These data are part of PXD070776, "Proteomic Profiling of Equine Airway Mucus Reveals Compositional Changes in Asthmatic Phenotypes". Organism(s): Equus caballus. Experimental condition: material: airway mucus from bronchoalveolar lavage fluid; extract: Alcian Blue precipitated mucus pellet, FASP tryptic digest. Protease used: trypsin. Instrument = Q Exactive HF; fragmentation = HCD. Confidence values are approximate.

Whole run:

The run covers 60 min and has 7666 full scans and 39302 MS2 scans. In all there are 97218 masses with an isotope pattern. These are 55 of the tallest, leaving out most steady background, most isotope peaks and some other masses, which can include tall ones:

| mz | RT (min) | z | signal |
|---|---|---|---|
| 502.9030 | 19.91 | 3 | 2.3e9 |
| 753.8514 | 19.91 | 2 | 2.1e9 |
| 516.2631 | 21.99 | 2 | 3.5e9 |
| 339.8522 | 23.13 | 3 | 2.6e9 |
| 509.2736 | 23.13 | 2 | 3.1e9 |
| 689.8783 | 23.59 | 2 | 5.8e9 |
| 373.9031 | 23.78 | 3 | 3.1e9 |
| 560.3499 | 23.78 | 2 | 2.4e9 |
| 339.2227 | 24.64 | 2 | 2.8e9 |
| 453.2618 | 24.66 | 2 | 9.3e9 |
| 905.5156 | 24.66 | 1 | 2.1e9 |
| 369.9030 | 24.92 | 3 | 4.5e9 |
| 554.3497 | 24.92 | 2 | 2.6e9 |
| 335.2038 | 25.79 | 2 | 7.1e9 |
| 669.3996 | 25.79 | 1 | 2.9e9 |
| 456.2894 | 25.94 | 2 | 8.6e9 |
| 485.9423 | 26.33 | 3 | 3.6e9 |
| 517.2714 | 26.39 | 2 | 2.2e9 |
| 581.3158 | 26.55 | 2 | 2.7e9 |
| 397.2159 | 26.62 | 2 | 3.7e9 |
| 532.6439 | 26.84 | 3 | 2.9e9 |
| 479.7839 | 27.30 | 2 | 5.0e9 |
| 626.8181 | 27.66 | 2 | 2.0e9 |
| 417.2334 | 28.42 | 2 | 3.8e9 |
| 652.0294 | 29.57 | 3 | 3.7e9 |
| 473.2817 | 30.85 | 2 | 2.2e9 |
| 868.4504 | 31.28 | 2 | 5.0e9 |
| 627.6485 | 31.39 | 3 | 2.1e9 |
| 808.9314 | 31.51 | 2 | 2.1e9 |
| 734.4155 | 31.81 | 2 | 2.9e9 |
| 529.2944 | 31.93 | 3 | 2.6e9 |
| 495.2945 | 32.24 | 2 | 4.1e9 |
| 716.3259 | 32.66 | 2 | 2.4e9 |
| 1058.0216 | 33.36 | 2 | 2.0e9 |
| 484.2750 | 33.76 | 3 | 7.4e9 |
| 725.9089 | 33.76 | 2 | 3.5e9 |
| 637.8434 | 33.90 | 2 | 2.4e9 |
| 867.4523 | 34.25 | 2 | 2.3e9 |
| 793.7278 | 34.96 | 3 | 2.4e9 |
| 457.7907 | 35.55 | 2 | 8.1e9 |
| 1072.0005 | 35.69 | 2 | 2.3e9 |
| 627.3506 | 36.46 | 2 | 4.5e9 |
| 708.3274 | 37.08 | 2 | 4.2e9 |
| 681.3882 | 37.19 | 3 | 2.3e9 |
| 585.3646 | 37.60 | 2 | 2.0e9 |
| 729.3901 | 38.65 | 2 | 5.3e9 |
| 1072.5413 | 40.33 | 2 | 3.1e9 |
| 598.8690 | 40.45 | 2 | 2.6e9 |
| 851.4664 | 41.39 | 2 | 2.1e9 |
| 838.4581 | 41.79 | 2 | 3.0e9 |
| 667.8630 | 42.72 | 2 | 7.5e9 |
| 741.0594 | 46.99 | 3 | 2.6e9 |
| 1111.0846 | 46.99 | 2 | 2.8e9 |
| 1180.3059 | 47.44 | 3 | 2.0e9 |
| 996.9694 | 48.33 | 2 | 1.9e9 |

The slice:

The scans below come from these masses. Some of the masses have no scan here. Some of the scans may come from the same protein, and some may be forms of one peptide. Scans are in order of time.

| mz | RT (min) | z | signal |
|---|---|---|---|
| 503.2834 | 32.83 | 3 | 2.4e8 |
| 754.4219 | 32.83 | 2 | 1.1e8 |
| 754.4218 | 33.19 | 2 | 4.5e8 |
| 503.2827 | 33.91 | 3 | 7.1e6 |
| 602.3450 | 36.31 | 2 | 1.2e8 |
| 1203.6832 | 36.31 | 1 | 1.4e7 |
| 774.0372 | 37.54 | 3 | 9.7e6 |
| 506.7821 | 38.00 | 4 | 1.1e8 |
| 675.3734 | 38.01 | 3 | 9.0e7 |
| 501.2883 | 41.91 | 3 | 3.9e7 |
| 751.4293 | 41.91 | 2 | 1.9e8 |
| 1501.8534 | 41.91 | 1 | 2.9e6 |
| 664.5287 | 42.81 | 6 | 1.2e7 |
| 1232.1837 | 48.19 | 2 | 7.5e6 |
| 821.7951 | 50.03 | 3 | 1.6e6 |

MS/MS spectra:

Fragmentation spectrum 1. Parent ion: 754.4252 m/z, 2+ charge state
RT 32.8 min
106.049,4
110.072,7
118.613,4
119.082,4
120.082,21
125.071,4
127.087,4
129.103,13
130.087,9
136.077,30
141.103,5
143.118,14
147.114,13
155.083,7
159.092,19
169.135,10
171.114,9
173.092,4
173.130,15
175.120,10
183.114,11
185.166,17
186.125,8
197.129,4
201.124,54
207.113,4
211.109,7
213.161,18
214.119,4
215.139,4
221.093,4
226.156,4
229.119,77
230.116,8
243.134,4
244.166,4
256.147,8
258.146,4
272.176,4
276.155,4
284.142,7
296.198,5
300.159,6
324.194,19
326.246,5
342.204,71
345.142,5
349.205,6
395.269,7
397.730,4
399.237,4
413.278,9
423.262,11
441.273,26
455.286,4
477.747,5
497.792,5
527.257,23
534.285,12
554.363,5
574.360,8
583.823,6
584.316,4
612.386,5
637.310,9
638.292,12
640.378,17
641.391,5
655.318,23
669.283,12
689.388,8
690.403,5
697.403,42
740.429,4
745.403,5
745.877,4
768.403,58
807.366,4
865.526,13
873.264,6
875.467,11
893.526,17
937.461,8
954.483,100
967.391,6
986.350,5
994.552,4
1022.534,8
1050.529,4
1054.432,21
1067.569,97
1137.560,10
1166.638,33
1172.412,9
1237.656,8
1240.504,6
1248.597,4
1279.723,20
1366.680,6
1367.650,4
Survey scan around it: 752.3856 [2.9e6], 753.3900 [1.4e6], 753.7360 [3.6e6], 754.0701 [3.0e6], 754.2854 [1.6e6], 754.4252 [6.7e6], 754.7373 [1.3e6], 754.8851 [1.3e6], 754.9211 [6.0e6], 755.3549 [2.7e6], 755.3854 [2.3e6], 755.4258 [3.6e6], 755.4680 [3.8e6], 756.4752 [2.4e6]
Putative peptide: EVLVLWLQGH(cam)EK (75%)
From: Ig-like domain-containing protein (A0A9L0SDG9), if the peptide is right
Peak assignments: 110.072 -> immonium H | 129.103 -> y1-H2O | 130.087 -> y1-NH3 | 147.114 -> y1 | 159.092 -> immonium W | 185.166 -> int. VL-CO | 201.124 -> a2 | 211.109 -> b2-H2O | 213.161 -> int. VL | 229.119 -> b2 | 258.146 -> y2-H2O | 276.155 -> y2 | 324.194 -> b3-H2O | 326.246 -> int. LVL | 342.204 -> b3 | 413.278 -> a4 | 423.262 -> b4-H2O | 441.273 -> b4 | 477.747 -> y7(2+) | 527.257 -> y4 | 534.285 -> y8(2+) | 554.363 -> b5 | 583.823 -> y9(2+) | 637.310 -> y5-H2O | 638.292 -> y5-NH3 | 655.318 -> y5 | 768.403 -> y6 | 937.461 -> y7-NH3 | 954.483 -> y7 | 1067.569 -> y8 | 1166.638 -> y9 | 1279.723 -> y10

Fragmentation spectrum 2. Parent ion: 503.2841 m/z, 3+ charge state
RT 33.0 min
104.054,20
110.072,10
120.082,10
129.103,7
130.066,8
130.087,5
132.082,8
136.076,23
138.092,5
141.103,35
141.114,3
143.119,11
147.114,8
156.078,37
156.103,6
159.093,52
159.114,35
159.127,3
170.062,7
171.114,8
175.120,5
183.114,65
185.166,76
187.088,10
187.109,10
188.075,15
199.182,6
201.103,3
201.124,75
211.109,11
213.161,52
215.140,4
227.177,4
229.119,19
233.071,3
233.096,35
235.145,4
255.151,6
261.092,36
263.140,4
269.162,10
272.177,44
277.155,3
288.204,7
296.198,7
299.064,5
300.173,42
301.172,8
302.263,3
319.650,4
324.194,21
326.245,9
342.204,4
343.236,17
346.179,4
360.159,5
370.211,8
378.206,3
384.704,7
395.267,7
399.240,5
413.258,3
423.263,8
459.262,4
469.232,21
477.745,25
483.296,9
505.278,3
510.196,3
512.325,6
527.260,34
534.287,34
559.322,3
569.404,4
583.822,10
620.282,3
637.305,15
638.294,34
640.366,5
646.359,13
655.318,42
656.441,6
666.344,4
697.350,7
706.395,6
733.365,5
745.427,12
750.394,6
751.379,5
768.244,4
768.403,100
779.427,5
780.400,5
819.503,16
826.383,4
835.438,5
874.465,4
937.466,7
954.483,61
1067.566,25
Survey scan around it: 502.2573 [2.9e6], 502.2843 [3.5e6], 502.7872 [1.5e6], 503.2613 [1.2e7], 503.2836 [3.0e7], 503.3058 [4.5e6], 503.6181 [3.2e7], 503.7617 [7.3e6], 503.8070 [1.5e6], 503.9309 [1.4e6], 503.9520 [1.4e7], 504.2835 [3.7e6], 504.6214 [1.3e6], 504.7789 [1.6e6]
Putative peptide: EVLVLWLQGH(cam)EK (65%); alternatively EVLVLWLQGHE(cam)K (5%)
Localization is not certain.
From: Ig-like domain-containing protein (A0A9L0SDG9), if the peptide is right
Peak assignments, assuming the first: 110.072 -> immonium H | 129.103 -> y1-H2O | 130.087 -> y1-NH3 | 147.114 -> y1 | 159.093 -> immonium W | 185.166 -> int. VL-CO | 201.124 -> a2 | 211.109 -> b2-H2O | 213.161 -> int. VL | 229.119 -> b2 | 272.177 -> int. LW-CO | 300.173 -> int. LW | 319.650 -> y5-NH3(2+) | 324.194 -> b3-H2O | 326.245 -> int. LVL | 342.204 -> b3 | 384.704 -> y6(2+) | 399.240 -> int. VLW | 413.258 -> int. LWL | 423.263 -> b4-H2O | 469.232 -> y7-NH3(2+) | 477.745 -> y7(2+) | 512.325 -> int. LVLW | 527.260 -> y4 | 534.287 -> y8(2+) | 583.822 -> y9(2+) | 637.305 -> y5-H2O | 638.294 -> y5-NH3 | 640.366 -> y10(2+) | 655.318 -> y5 | 750.394 -> y6-H2O | 751.379 -> y6-NH3 | 768.403 -> y6 | 954.483 -> y7 | 1067.566 -> y8

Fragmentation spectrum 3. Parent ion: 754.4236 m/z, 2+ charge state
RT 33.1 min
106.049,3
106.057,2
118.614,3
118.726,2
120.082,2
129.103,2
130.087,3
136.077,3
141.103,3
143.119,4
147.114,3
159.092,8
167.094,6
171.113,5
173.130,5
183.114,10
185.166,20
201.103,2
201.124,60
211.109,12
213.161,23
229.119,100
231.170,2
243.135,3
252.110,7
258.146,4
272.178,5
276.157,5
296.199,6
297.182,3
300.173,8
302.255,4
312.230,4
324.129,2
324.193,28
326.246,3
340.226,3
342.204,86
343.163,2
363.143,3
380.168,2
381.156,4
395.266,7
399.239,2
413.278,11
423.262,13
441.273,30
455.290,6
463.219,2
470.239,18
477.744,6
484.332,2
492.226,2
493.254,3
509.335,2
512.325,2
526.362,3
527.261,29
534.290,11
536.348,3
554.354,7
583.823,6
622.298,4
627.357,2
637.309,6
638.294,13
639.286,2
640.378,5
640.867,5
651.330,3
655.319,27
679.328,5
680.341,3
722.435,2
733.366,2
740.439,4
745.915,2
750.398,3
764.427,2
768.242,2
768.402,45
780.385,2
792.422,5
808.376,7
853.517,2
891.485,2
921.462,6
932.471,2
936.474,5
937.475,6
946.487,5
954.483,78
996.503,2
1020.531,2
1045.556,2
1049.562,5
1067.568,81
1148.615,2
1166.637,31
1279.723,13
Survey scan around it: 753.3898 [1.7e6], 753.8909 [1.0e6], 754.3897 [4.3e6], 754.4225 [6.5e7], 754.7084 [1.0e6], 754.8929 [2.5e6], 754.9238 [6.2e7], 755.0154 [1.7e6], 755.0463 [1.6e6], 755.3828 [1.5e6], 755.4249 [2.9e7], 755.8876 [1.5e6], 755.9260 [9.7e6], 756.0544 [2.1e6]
Putative peptide: EVLVLWLQGH(cam)EK (75%)
From: Ig-like domain-containing protein (A0A9L0SDG9), if the peptide is right
Peak assignments: 129.103 -> y1-H2O | 130.087 -> y1-NH3 | 147.114 -> y1 | 159.092 -> immonium W | 185.166 -> int. VL-CO | 201.124 -> a2 | 211.109 -> b2-H2O | 213.161 -> int. VL | 229.119 -> b2 | 252.110 -> int. GH(cam) | 258.146 -> y2-H2O | 272.178 -> int. LW-CO | 276.157 -> y2 | 300.173 -> int. LW | 312.230 -> int. VLV | 324.193 -> b3-H2O | 326.246 -> int. LVL | 342.204 -> b3 | 363.143 -> int. GH(cam)E-H2O | 380.168 -> int. QGH(cam) | 381.156 -> int. GH(cam)E | 399.239 -> int. VLW | 413.278 -> a4 | 423.262 -> b4-H2O | 441.273 -> b4 | 470.239 -> y3 | 477.744 -> y7(2+) | 493.254 -> int. LQGH(cam) | 512.325 -> int. LVLW | 526.362 -> a5 | 527.261 -> y4 | 534.290 -> y8(2+) | 536.348 -> b5-H2O | 554.354 -> b5 | 583.823 -> y9(2+) | 637.309 -> y5-H2O | 638.294 -> y5-NH3 | 655.319 -> y5 | 740.439 -> b6 | 745.915 -> prec-NH3(2+) | 750.398 -> y6-H2O | 768.402 -> y6 | 853.517 -> b7 | 936.474 -> y7-H2O | 954.483 -> y7 | 1049.562 -> y8-H2O | 1067.568 -> y8 | 1166.637 -> y9 | 1279.723 -> y10

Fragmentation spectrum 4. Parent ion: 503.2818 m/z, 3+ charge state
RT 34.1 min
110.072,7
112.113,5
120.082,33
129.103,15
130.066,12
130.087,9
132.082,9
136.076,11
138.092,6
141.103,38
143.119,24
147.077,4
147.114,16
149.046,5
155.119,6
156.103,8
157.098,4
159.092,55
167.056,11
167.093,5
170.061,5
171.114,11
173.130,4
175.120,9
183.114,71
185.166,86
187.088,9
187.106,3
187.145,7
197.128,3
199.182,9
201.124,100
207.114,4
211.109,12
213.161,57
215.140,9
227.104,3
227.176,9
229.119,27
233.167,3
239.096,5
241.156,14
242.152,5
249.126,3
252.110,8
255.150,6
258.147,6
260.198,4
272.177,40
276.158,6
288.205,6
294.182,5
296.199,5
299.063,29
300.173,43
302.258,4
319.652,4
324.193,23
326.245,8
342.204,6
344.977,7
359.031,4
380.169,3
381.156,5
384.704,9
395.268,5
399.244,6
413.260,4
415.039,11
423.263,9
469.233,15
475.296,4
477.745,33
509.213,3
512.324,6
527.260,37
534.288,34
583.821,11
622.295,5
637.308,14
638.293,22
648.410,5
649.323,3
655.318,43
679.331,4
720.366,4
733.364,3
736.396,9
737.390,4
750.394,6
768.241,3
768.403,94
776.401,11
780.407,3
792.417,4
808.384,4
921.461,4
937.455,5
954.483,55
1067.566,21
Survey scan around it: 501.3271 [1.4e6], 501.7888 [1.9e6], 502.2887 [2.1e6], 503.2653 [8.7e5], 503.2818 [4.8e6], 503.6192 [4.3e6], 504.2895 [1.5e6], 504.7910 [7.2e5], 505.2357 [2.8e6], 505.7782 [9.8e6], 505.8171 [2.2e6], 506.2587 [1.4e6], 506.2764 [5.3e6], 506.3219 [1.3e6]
Putative peptide: EVLVLWLQGH(cam)EK (70%)
From: Ig-like domain-containing protein (A0A9L0SDG9), if the peptide is right
Peak assignments: 110.072 -> immonium H | 129.103 -> y1-H2O | 130.087 -> y1-NH3 | 147.114 -> y1 | 159.092 -> immonium W | 185.166 -> int. VL-CO | 201.124 -> a2 | 211.109 -> b2-H2O | 213.161 -> int. VL | 229.119 -> b2 | 242.152 -> int. LQ | 252.110 -> int. GH(cam) | 258.147 -> y2-H2O | 272.177 -> int. LW-CO | 276.158 -> y2 | 300.173 -> int. LW | 319.652 -> y5-NH3(2+) | 324.193 -> b3-H2O | 326.245 -> int. LVL | 342.204 -> b3 | 380.169 -> int. QGH(cam) | 381.156 -> int. GH(cam)E | 384.704 -> y6(2+) | 413.260 -> int. LWL | 423.263 -> b4-H2O | 469.233 -> y7-NH3(2+) | 477.745 -> y7(2+) | 509.213 -> int. QGH(cam)E | 512.324 -> int. LVLW | 527.260 -> y4 | 534.288 -> y8(2+) | 583.821 -> y9(2+) | 637.308 -> y5-H2O | 638.293 -> y5-NH3 | 655.318 -> y5 | 750.394 -> y6-H2O | 768.403 -> y6 | 937.455 -> y7-NH3 | 954.483 -> y7 | 1067.566 -> y8

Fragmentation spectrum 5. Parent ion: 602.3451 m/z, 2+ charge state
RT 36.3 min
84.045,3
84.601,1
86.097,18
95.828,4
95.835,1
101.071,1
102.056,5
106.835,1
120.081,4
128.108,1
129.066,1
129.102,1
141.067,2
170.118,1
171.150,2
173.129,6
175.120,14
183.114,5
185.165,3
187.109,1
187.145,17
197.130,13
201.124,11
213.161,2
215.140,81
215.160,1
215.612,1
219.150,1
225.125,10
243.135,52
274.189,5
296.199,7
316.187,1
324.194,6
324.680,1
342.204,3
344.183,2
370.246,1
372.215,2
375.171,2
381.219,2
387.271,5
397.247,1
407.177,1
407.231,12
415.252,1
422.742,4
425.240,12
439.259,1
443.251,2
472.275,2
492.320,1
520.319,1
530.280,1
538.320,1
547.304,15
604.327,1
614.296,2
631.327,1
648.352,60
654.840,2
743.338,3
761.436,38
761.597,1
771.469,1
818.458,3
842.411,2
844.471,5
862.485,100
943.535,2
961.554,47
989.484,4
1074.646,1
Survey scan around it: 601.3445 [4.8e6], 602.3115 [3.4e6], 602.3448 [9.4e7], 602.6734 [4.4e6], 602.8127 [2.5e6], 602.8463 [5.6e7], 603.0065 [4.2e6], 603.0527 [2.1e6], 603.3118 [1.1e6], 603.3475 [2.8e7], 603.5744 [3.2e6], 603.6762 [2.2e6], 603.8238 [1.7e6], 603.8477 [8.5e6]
Putative peptide: ELVTLTC(cam)LVR (99%)
From: Ig-like domain-containing protein (A0A9L0SDG9)
Peak assignments: 84.045 -> immonium E-H2O | 86.097 -> immonium L/I | 102.056 -> a1 | 173.129 -> int. VT-CO | 175.120 -> y1 | 183.114 -> int. VT-H2O | 185.165 -> int. LV-CO | 201.124 -> int. VT | 213.161 -> int. LV | 215.140 -> a2 | 225.125 -> b2-H2O | 243.135 -> b2 | 274.189 -> y2 | 316.187 -> int. TLT | 324.194 -> b3-H2O | 324.680 -> y5(2+) | 342.204 -> b3 | 370.246 -> y3-NH3 | 372.215 -> y6-H2O(2+) | 375.171 -> int. LTC(cam) | 381.219 -> y6(2+) | 387.271 -> y3 | 422.742 -> y7-H2O(2+) | 425.240 -> b4-H2O | 443.251 -> b4 | 472.275 -> y8-H2O(2+) | 530.280 -> y4-NH3 | 538.320 -> b5-H2O | 547.304 -> y4 | 631.327 -> y5-NH3 | 648.352 -> y5 | 761.436 -> y6 | 844.471 -> y7-H2O | 862.485 -> y7 | 943.535 -> y8-H2O | 961.554 -> y8 | 1074.646 -> y9

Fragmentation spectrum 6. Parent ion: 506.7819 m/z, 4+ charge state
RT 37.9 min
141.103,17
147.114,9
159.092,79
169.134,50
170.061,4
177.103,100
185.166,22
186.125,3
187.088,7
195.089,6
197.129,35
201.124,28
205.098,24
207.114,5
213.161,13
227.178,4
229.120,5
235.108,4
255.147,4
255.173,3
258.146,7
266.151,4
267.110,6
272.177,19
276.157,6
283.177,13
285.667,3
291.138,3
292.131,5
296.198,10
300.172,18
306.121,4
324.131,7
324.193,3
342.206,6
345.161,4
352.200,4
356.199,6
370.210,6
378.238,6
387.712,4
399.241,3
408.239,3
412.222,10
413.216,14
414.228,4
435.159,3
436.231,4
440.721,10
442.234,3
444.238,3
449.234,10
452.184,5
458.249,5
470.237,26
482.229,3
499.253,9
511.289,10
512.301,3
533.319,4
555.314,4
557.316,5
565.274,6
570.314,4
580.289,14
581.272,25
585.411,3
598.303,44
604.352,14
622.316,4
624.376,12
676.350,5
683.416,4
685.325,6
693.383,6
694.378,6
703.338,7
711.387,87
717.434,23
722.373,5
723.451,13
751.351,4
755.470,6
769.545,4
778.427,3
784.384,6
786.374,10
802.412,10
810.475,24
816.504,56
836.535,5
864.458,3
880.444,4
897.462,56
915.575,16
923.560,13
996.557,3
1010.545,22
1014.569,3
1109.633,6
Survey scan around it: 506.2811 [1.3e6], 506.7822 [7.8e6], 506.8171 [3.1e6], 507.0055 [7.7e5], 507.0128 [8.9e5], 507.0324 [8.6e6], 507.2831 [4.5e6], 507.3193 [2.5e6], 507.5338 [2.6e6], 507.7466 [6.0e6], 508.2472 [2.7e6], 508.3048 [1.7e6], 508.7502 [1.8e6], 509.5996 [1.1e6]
Putative peptide: GFSPK(cam)EVLVLWLQGHEK (70%)
From: Ig-like domain-containing protein (A0A9L0SDG9), if the peptide is right
Peak assignments: 147.114 -> y1 | 159.092 -> immonium W | 177.103 -> a2 | 185.166 -> int. VL-CO | 187.088 -> b2-H2O | 195.089 -> int. GH | 201.124 -> int. EV-CO | 205.098 -> b2 | 207.114 -> y3(2+) | 213.161 -> int. VL | 229.120 -> int. EV | 235.108 -> int. FS | 258.146 -> y2-H2O | 267.110 -> int. HE | 272.177 -> int. LW-CO | 276.157 -> y2 | 283.177 -> int. PK(cam) | 291.138 -> y5-NH3(2+) | 292.131 -> b3 | 300.172 -> int. LW | 306.121 -> int. GHE-H2O | 324.131 -> int. GHE | 324.193 -> int. EVL-H2O | 342.206 -> int. EVL | 352.200 -> int. SPK(cam)-H2O | 356.199 -> y6(2+) | 370.210 -> int. SPK(cam) | 399.241 -> int. VLW | 408.239 -> y10(3+) | 412.222 -> int. PK(cam)E | 413.216 -> y3 | 436.231 -> int. LQGH | 440.721 -> y7-NH3(2+) | 449.234 -> y7(2+) | 458.249 -> b8(2+) | 470.237 -> y4 | 499.253 -> int. SPK(cam)E | 511.289 -> int. PK(cam)EV | 555.314 -> y9(2+) | 580.289 -> y5-H2O | 581.272 -> y5-NH3 | 598.303 -> y5 | 624.376 -> int. PK(cam)EVL | 703.338 -> b6 | 711.387 -> y6 | 802.412 -> b7 | 880.444 -> y7-NH3 | 897.462 -> y7 | 996.557 -> b9-H2O | 1010.545 -> y8 | 1014.569 -> b9 | 1109.633 -> b10-H2O

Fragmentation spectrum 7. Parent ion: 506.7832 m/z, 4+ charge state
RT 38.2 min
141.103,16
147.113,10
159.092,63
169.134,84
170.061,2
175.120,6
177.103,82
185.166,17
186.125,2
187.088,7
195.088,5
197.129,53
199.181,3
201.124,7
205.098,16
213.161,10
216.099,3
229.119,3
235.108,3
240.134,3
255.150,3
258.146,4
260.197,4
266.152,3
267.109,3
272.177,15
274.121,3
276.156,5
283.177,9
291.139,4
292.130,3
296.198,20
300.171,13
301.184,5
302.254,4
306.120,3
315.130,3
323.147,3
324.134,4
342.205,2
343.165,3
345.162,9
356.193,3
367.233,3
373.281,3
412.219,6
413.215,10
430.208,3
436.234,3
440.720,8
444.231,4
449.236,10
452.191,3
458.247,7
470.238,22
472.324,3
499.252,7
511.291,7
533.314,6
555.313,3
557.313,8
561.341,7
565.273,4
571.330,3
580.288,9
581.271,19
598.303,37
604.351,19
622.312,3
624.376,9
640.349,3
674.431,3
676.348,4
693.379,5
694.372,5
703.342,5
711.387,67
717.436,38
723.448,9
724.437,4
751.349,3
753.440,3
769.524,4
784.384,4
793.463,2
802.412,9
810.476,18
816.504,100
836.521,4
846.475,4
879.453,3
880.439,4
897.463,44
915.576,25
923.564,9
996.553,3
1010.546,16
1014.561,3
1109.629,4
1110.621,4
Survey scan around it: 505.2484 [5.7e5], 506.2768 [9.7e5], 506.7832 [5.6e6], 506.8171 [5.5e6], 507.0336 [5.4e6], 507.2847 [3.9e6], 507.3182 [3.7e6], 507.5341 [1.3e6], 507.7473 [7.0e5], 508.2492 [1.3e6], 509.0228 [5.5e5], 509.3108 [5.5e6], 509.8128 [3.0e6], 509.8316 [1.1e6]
Putative peptide: GFSPK(cam)EVLVLWLQGHEK (70%)
From: Ig-like domain-containing protein (A0A9L0SDG9), if the peptide is right
Peak assignments: 147.113 -> y1 | 159.092 -> immonium W | 177.103 -> a2 | 185.166 -> int. VL-CO | 187.088 -> b2-H2O | 195.088 -> int. GH | 201.124 -> int. EV-CO | 205.098 -> b2 | 213.161 -> int. VL | 229.119 -> int. EV | 235.108 -> int. FS | 258.146 -> y2-H2O | 267.109 -> int. HE | 272.177 -> int. LW-CO | 274.121 -> b3-H2O | 276.156 -> y2 | 283.177 -> int. PK(cam) | 291.139 -> y5-NH3(2+) | 292.130 -> b3 | 300.171 -> int. LW | 306.120 -> int. GHE-H2O | 323.147 -> int. QGH | 324.134 -> int. GHE | 342.205 -> int. EVL | 343.165 -> b6-H2O(2+) | 356.193 -> y6(2+) | 412.219 -> int. PK(cam)E | 413.215 -> y3 | 436.234 -> int. LQGH | 440.720 -> y7-NH3(2+) | 449.236 -> y7(2+) | 452.191 -> int. QGHE | 458.247 -> b8(2+) | 470.238 -> y4 | 499.252 -> int. SPK(cam)E | 511.291 -> int. PK(cam)EV | 555.313 -> y9(2+) | 580.288 -> y5-H2O | 581.271 -> y5-NH3 | 598.303 -> y5 | 624.376 -> int. PK(cam)EVL | 693.379 -> y6-H2O | 703.342 -> b6 | 711.387 -> y6 | 723.448 -> int. PK(cam)EVLV | 802.412 -> b7 | 879.453 -> y7-H2O | 880.439 -> y7-NH3 | 897.463 -> y7 | 996.553 -> b9-H2O | 1010.546 -> y8 | 1014.561 -> b9 | 1109.629 -> y9 | 1110.621 -> b10-NH3

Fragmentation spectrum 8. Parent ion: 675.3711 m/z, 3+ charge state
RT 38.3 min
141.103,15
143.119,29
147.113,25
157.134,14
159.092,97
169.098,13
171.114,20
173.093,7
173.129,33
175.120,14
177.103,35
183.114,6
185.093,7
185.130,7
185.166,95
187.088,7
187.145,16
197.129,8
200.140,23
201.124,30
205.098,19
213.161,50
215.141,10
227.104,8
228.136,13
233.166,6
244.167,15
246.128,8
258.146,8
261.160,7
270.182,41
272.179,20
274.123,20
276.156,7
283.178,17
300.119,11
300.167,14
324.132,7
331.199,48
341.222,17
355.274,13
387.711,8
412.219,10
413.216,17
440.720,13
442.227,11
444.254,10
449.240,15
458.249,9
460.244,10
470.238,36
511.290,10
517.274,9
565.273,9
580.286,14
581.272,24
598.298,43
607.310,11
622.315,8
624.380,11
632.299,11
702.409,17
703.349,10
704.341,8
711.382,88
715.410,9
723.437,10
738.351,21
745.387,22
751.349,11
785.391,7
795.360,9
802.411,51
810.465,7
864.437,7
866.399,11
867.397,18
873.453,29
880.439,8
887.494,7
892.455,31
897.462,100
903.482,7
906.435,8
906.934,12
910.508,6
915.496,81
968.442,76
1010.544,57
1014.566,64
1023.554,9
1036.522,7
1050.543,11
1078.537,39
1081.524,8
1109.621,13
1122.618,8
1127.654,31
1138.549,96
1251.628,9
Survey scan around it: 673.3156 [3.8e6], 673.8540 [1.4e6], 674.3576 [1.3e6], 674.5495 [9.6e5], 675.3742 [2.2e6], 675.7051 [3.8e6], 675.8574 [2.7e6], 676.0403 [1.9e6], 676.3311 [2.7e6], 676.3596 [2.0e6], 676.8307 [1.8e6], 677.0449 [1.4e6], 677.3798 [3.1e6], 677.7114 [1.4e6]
Putative peptide: GFSPK(cam)EVLVLWLQGHEK (70%); alternatively GFSPKE(cam)VLVLWLQGHEK (5%)
Localization is not certain.
From: Ig-like domain-containing protein (A0A9L0SDG9), if the peptide is right
Peak assignments, assuming the first: 147.113 -> y1 | 159.092 -> immonium W | 177.103 -> a2 | 185.093 -> int. SP | 185.166 -> int. VL-CO | 187.088 -> b2-H2O | 205.098 -> b2 | 213.161 -> int. VL | 258.146 -> y2-H2O | 274.123 -> b3-H2O | 276.156 -> y2 | 283.178 -> int. PK(cam) | 324.132 -> int. GHE | 412.219 -> int. PK(cam)E | 413.216 -> y3 | 440.720 -> y7-NH3(2+) | 449.240 -> y7(2+) | 458.249 -> b8(2+) | 470.238 -> y4 | 511.290 -> int. PK(cam)EV | 580.286 -> y5-H2O | 581.272 -> y5-NH3 | 598.298 -> y5 | 703.349 -> b6 | 711.382 -> y6 | 785.391 -> b7-NH3 | 802.411 -> b7 | 880.439 -> y7-NH3 | 897.462 -> y7 | 910.508 -> y15(2+) | 915.496 -> b8 | 1010.544 -> y8 | 1014.566 -> b9 | 1109.621 -> y9 | 1127.654 -> b10

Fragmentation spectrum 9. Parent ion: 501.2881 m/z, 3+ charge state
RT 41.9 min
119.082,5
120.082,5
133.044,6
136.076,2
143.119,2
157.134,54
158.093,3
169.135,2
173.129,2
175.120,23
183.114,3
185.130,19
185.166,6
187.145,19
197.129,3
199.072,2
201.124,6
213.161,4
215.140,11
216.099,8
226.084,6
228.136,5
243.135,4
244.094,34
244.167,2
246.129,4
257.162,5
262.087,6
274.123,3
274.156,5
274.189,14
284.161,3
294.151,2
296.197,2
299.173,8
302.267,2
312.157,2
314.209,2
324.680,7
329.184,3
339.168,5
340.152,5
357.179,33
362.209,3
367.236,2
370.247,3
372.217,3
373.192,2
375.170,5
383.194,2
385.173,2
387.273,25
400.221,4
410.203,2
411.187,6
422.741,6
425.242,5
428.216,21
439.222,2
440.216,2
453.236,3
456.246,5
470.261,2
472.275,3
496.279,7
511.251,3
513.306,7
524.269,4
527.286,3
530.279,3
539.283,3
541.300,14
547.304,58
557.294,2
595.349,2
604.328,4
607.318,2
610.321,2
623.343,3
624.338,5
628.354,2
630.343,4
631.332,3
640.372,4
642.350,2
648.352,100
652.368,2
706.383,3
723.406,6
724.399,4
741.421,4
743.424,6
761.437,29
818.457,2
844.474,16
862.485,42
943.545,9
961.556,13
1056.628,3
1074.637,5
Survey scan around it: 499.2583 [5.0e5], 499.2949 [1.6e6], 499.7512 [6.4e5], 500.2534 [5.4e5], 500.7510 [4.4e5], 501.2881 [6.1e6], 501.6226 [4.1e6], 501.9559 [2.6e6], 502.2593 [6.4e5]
Against scan 5, the neutral mass is about 298.17 Da heavier. The peaks in common include that scan's y3, y4, y5, y5(2+), y6, y7, y8 and y9. Shifted by that mass: scan 5's b2 to 541.300 (b5 here), b3 to 640.372 (b6 here), b4 to 741.421 (b7 here).
Putative peptide: ALNELVTLTC(cam)LVR (99%)
From: Ig-like domain-containing protein (A0A9L0SDG9)
Peak assignments: 133.044 -> immonium C(cam) | 157.134 -> a2 | 158.093 -> y1-NH3 | 173.129 -> int. VT-CO | 175.120 -> y1 | 183.114 -> int. VT-H2O | 185.130 -> b2 | 185.166 -> int. LV-CO | 187.145 -> int. TL-CO | 197.129 -> int. TL-H2O | 201.124 -> int. VT | 213.161 -> int. LV | 215.140 -> int. TL | 216.099 -> int. NE-CO | 226.084 -> int. NE-H2O | 228.136 -> int. LN | 243.135 -> int. EL | 244.094 -> int. NE | 246.129 -> int. C(cam)L-CO | 257.162 -> y2-NH3 | 262.087 -> int. TC(cam) | 274.123 -> int. C(cam)L | 274.156 -> y4(2+) | 274.189 -> y2 | 296.197 -> int. LVT-H2O | 299.173 -> b3 | 314.209 -> int. LVT | 324.680 -> y5(2+) | 339.168 -> int. LNE-H2O | 357.179 -> int. LNE | 370.247 -> y3-NH3 | 372.217 -> y6-H2O(2+) | 373.192 -> int. C(cam)LV | 375.170 -> int. LTC(cam) | 387.273 -> y3 | 400.221 -> a4 | 410.203 -> b4-H2O | 411.187 -> b4-NH3 | 422.741 -> y7-H2O(2+) | 428.216 -> b4 | 456.246 -> int. NELV | 470.261 -> int. LNEL | 472.275 -> y8-H2O(2+) | 513.306 -> a5 | 524.269 -> b5-NH3 | 530.279 -> y4-NH3 | 541.300 -> b5 | 547.304 -> y4 | 623.343 -> b6-NH3 | 630.343 -> y5-H2O | 631.332 -> y5-NH3 | 640.372 -> b6 | 648.352 -> y5 | 723.406 -> b7-H2O | 741.421 -> b7 | 743.424 -> y6-H2O | 761.437 -> y6 | 844.474 -> y7-H2O | 862.485 -> y7 | 943.545 -> y8-H2O | 961.556 -> y8 | 1056.628 -> y9-H2O | 1074.637 -> y9

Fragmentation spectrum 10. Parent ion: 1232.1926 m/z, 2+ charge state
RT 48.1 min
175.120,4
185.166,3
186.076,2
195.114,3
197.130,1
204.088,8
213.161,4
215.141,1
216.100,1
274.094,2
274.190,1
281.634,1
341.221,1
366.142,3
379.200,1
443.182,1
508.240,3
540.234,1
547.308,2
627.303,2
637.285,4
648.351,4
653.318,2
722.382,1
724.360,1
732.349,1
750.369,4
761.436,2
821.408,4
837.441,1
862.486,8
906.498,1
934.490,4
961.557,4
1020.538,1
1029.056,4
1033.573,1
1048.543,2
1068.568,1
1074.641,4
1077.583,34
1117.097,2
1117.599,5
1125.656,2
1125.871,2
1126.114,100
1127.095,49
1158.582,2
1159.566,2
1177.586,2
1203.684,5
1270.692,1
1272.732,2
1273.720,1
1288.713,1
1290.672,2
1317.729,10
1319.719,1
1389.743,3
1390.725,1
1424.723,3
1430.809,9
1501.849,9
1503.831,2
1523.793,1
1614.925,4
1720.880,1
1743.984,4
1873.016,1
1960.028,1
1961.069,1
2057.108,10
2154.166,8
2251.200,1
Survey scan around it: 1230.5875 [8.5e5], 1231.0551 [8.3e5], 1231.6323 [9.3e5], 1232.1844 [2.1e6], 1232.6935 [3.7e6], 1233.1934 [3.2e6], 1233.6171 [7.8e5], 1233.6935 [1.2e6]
Against scan 9, the neutral mass is about 961.53 Da heavier. Shared peaks include scan 9's y1, y2, y4, y5, y6, y7, y8 and y9. Moved by the same mass: scan 9's b4 to 1389.743 (b13 here).
Putative peptide: VLPPPSEELALNELVTLTC(cam)LVR (99%)
From: Ig-like domain-containing protein (A0A9L0SDG9)
Peak assignments: 175.120 -> y1 | 185.166 -> a2 | 195.114 -> int. PP | 197.130 -> int. TL-H2O | 213.161 -> b2 | 215.141 -> int. TL | 274.190 -> y2 | 379.200 -> int. PPPS | 443.182 -> int. PSEE | 508.240 -> int. PPPSE | 540.234 -> int. PPSEE | 547.308 -> y4 | 627.303 -> int. PSEELA | 637.285 -> int. PPPSEE | 648.351 -> y5 | 653.318 -> int. PPSEEL | 761.436 -> y6 | 862.486 -> y7 | 961.557 -> y8 | 1020.538 -> y18-NH3(2+) | 1029.056 -> y18(2+) | 1033.573 -> b10 | 1068.568 -> y19-H2O(2+) | 1074.641 -> y9 | 1077.583 -> y19(2+) | 1117.097 -> y20-H2O(2+) | 1117.599 -> y20-NH3(2+) | 1126.114 -> y20(2+) | 1203.684 -> y10 | 1317.729 -> y11 | 1389.743 -> b13 | 1430.809 -> y12 | 1501.849 -> y13 | 1614.925 -> y14 | 1743.984 -> y15 | 1873.016 -> y16 | 1960.028 -> y17 | 2057.108 -> y18 | 2154.166 -> y19 | 2251.200 -> y20

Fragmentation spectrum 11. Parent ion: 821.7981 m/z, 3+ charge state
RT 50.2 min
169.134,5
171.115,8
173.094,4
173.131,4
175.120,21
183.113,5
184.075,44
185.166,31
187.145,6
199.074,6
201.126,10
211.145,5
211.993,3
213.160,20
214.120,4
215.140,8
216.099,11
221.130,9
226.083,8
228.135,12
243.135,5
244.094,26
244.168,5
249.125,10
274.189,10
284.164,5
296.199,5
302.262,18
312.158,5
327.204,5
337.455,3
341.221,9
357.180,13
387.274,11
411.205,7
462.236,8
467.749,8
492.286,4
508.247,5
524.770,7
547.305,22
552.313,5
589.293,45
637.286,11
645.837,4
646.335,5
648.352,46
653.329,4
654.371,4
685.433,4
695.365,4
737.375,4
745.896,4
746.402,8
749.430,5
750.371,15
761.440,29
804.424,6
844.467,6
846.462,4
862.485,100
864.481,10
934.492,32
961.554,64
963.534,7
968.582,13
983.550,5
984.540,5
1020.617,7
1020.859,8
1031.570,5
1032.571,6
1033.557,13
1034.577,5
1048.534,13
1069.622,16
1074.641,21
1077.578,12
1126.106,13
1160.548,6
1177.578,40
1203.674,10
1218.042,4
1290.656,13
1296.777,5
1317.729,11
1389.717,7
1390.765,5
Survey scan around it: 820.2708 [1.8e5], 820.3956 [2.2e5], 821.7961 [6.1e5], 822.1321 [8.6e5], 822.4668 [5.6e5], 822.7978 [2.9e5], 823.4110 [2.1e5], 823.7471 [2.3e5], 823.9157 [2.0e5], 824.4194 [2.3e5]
Same neutral mass as scan 10, in a different charge state, but 2 min later. The peaks in common include scan 10's y6, y7, y8, y9, y10, y11, y19(2+) and y20(2+).
Putative peptide: VLPPPSEELALNELVTLTC(cam)LVR (99%)
From: Ig-like domain-containing protein (A0A9L0SDG9)
Peak assignments: 173.131 -> int. VT-CO | 175.120 -> y1 | 183.113 -> int. VT-H2O | 185.166 -> a2 | 187.145 -> int. TL-CO | 201.126 -> int. VT | 211.145 -> int. LP | 213.160 -> b2 | 215.140 -> int. TL | 216.099 -> int. NE-CO | 226.083 -> int. NE-H2O | 228.135 -> int. LN | 243.135 -> int. EL | 244.094 -> int. NE | 274.189 -> y2 | 357.180 -> int. LNE | 387.274 -> y3 | 547.305 -> y4 | 637.286 -> int. PPPSEE | 648.352 -> y5 | 761.440 -> y6 | 844.467 -> y7-H2O | 862.485 -> y7 | 961.554 -> y8 | 1033.557 -> b10 | 1074.641 -> y9 | 1077.578 -> y19(2+) | 1126.106 -> y20(2+) | 1203.674 -> y10 | 1317.729 -> y11 | 1389.717 -> b13

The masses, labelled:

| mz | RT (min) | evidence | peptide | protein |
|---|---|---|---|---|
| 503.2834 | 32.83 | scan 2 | EVLVLWLQGH(cam)EK (uncertain) | Ig-like domain-containing protein (A0A9L0SDG9), if the peptide is right |
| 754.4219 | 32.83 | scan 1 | EVLVLWLQGH(cam)EK (uncertain) | Ig-like domain-containing protein (A0A9L0SDG9), if the peptide is right |
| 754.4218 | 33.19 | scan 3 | EVLVLWLQGH(cam)EK (uncertain) | Ig-like domain-containing protein (A0A9L0SDG9), if the peptide is right |
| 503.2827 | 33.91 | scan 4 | EVLVLWLQGH(cam)EK (uncertain) | Ig-like domain-containing protein (A0A9L0SDG9), if the peptide is right |
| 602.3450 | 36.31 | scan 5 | ELVTLTC(cam)LVR | Ig-like domain-containing protein (A0A9L0SDG9) |
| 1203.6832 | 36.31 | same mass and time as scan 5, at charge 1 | ELVTLTC(cam)LVR | Ig-like domain-containing protein (A0A9L0SDG9) |
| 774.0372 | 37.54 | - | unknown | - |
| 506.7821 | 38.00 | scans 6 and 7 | GFSPK(cam)EVLVLWLQGHEK (uncertain) | Ig-like domain-containing protein (A0A9L0SDG9), if the peptide is right |
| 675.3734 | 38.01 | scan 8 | GFSPK(cam)EVLVLWLQGHEK (uncertain) | Ig-like domain-containing protein (A0A9L0SDG9), if the peptide is right |
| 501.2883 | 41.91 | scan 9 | ALNELVTLTC(cam)LVR | Ig-like domain-containing protein (A0A9L0SDG9) |
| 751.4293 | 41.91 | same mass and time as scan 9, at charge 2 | ALNELVTLTC(cam)LVR | Ig-like domain-containing protein (A0A9L0SDG9) |
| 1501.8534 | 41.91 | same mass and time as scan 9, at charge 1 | ALNELVTLTC(cam)LVR | Ig-like domain-containing protein (A0A9L0SDG9) |
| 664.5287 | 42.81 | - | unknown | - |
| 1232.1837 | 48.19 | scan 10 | VLPPPSEELALNELVTLTC(cam)LVR | Ig-like domain-containing protein (A0A9L0SDG9) |
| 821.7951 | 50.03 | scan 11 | VLPPPSEELALNELVTLTC(cam)LVR | Ig-like domain-containing protein (A0A9L0SDG9) |

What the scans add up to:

- Scans 5, 9, 10 and 11: 3 peptides of Ig-like domain-containing protein (A0A9L0SDG9). These scans cover residues 264-285 of its 385 residues. Scans 1, 2, 3, 4, 6, 7 and 8 may belong here too.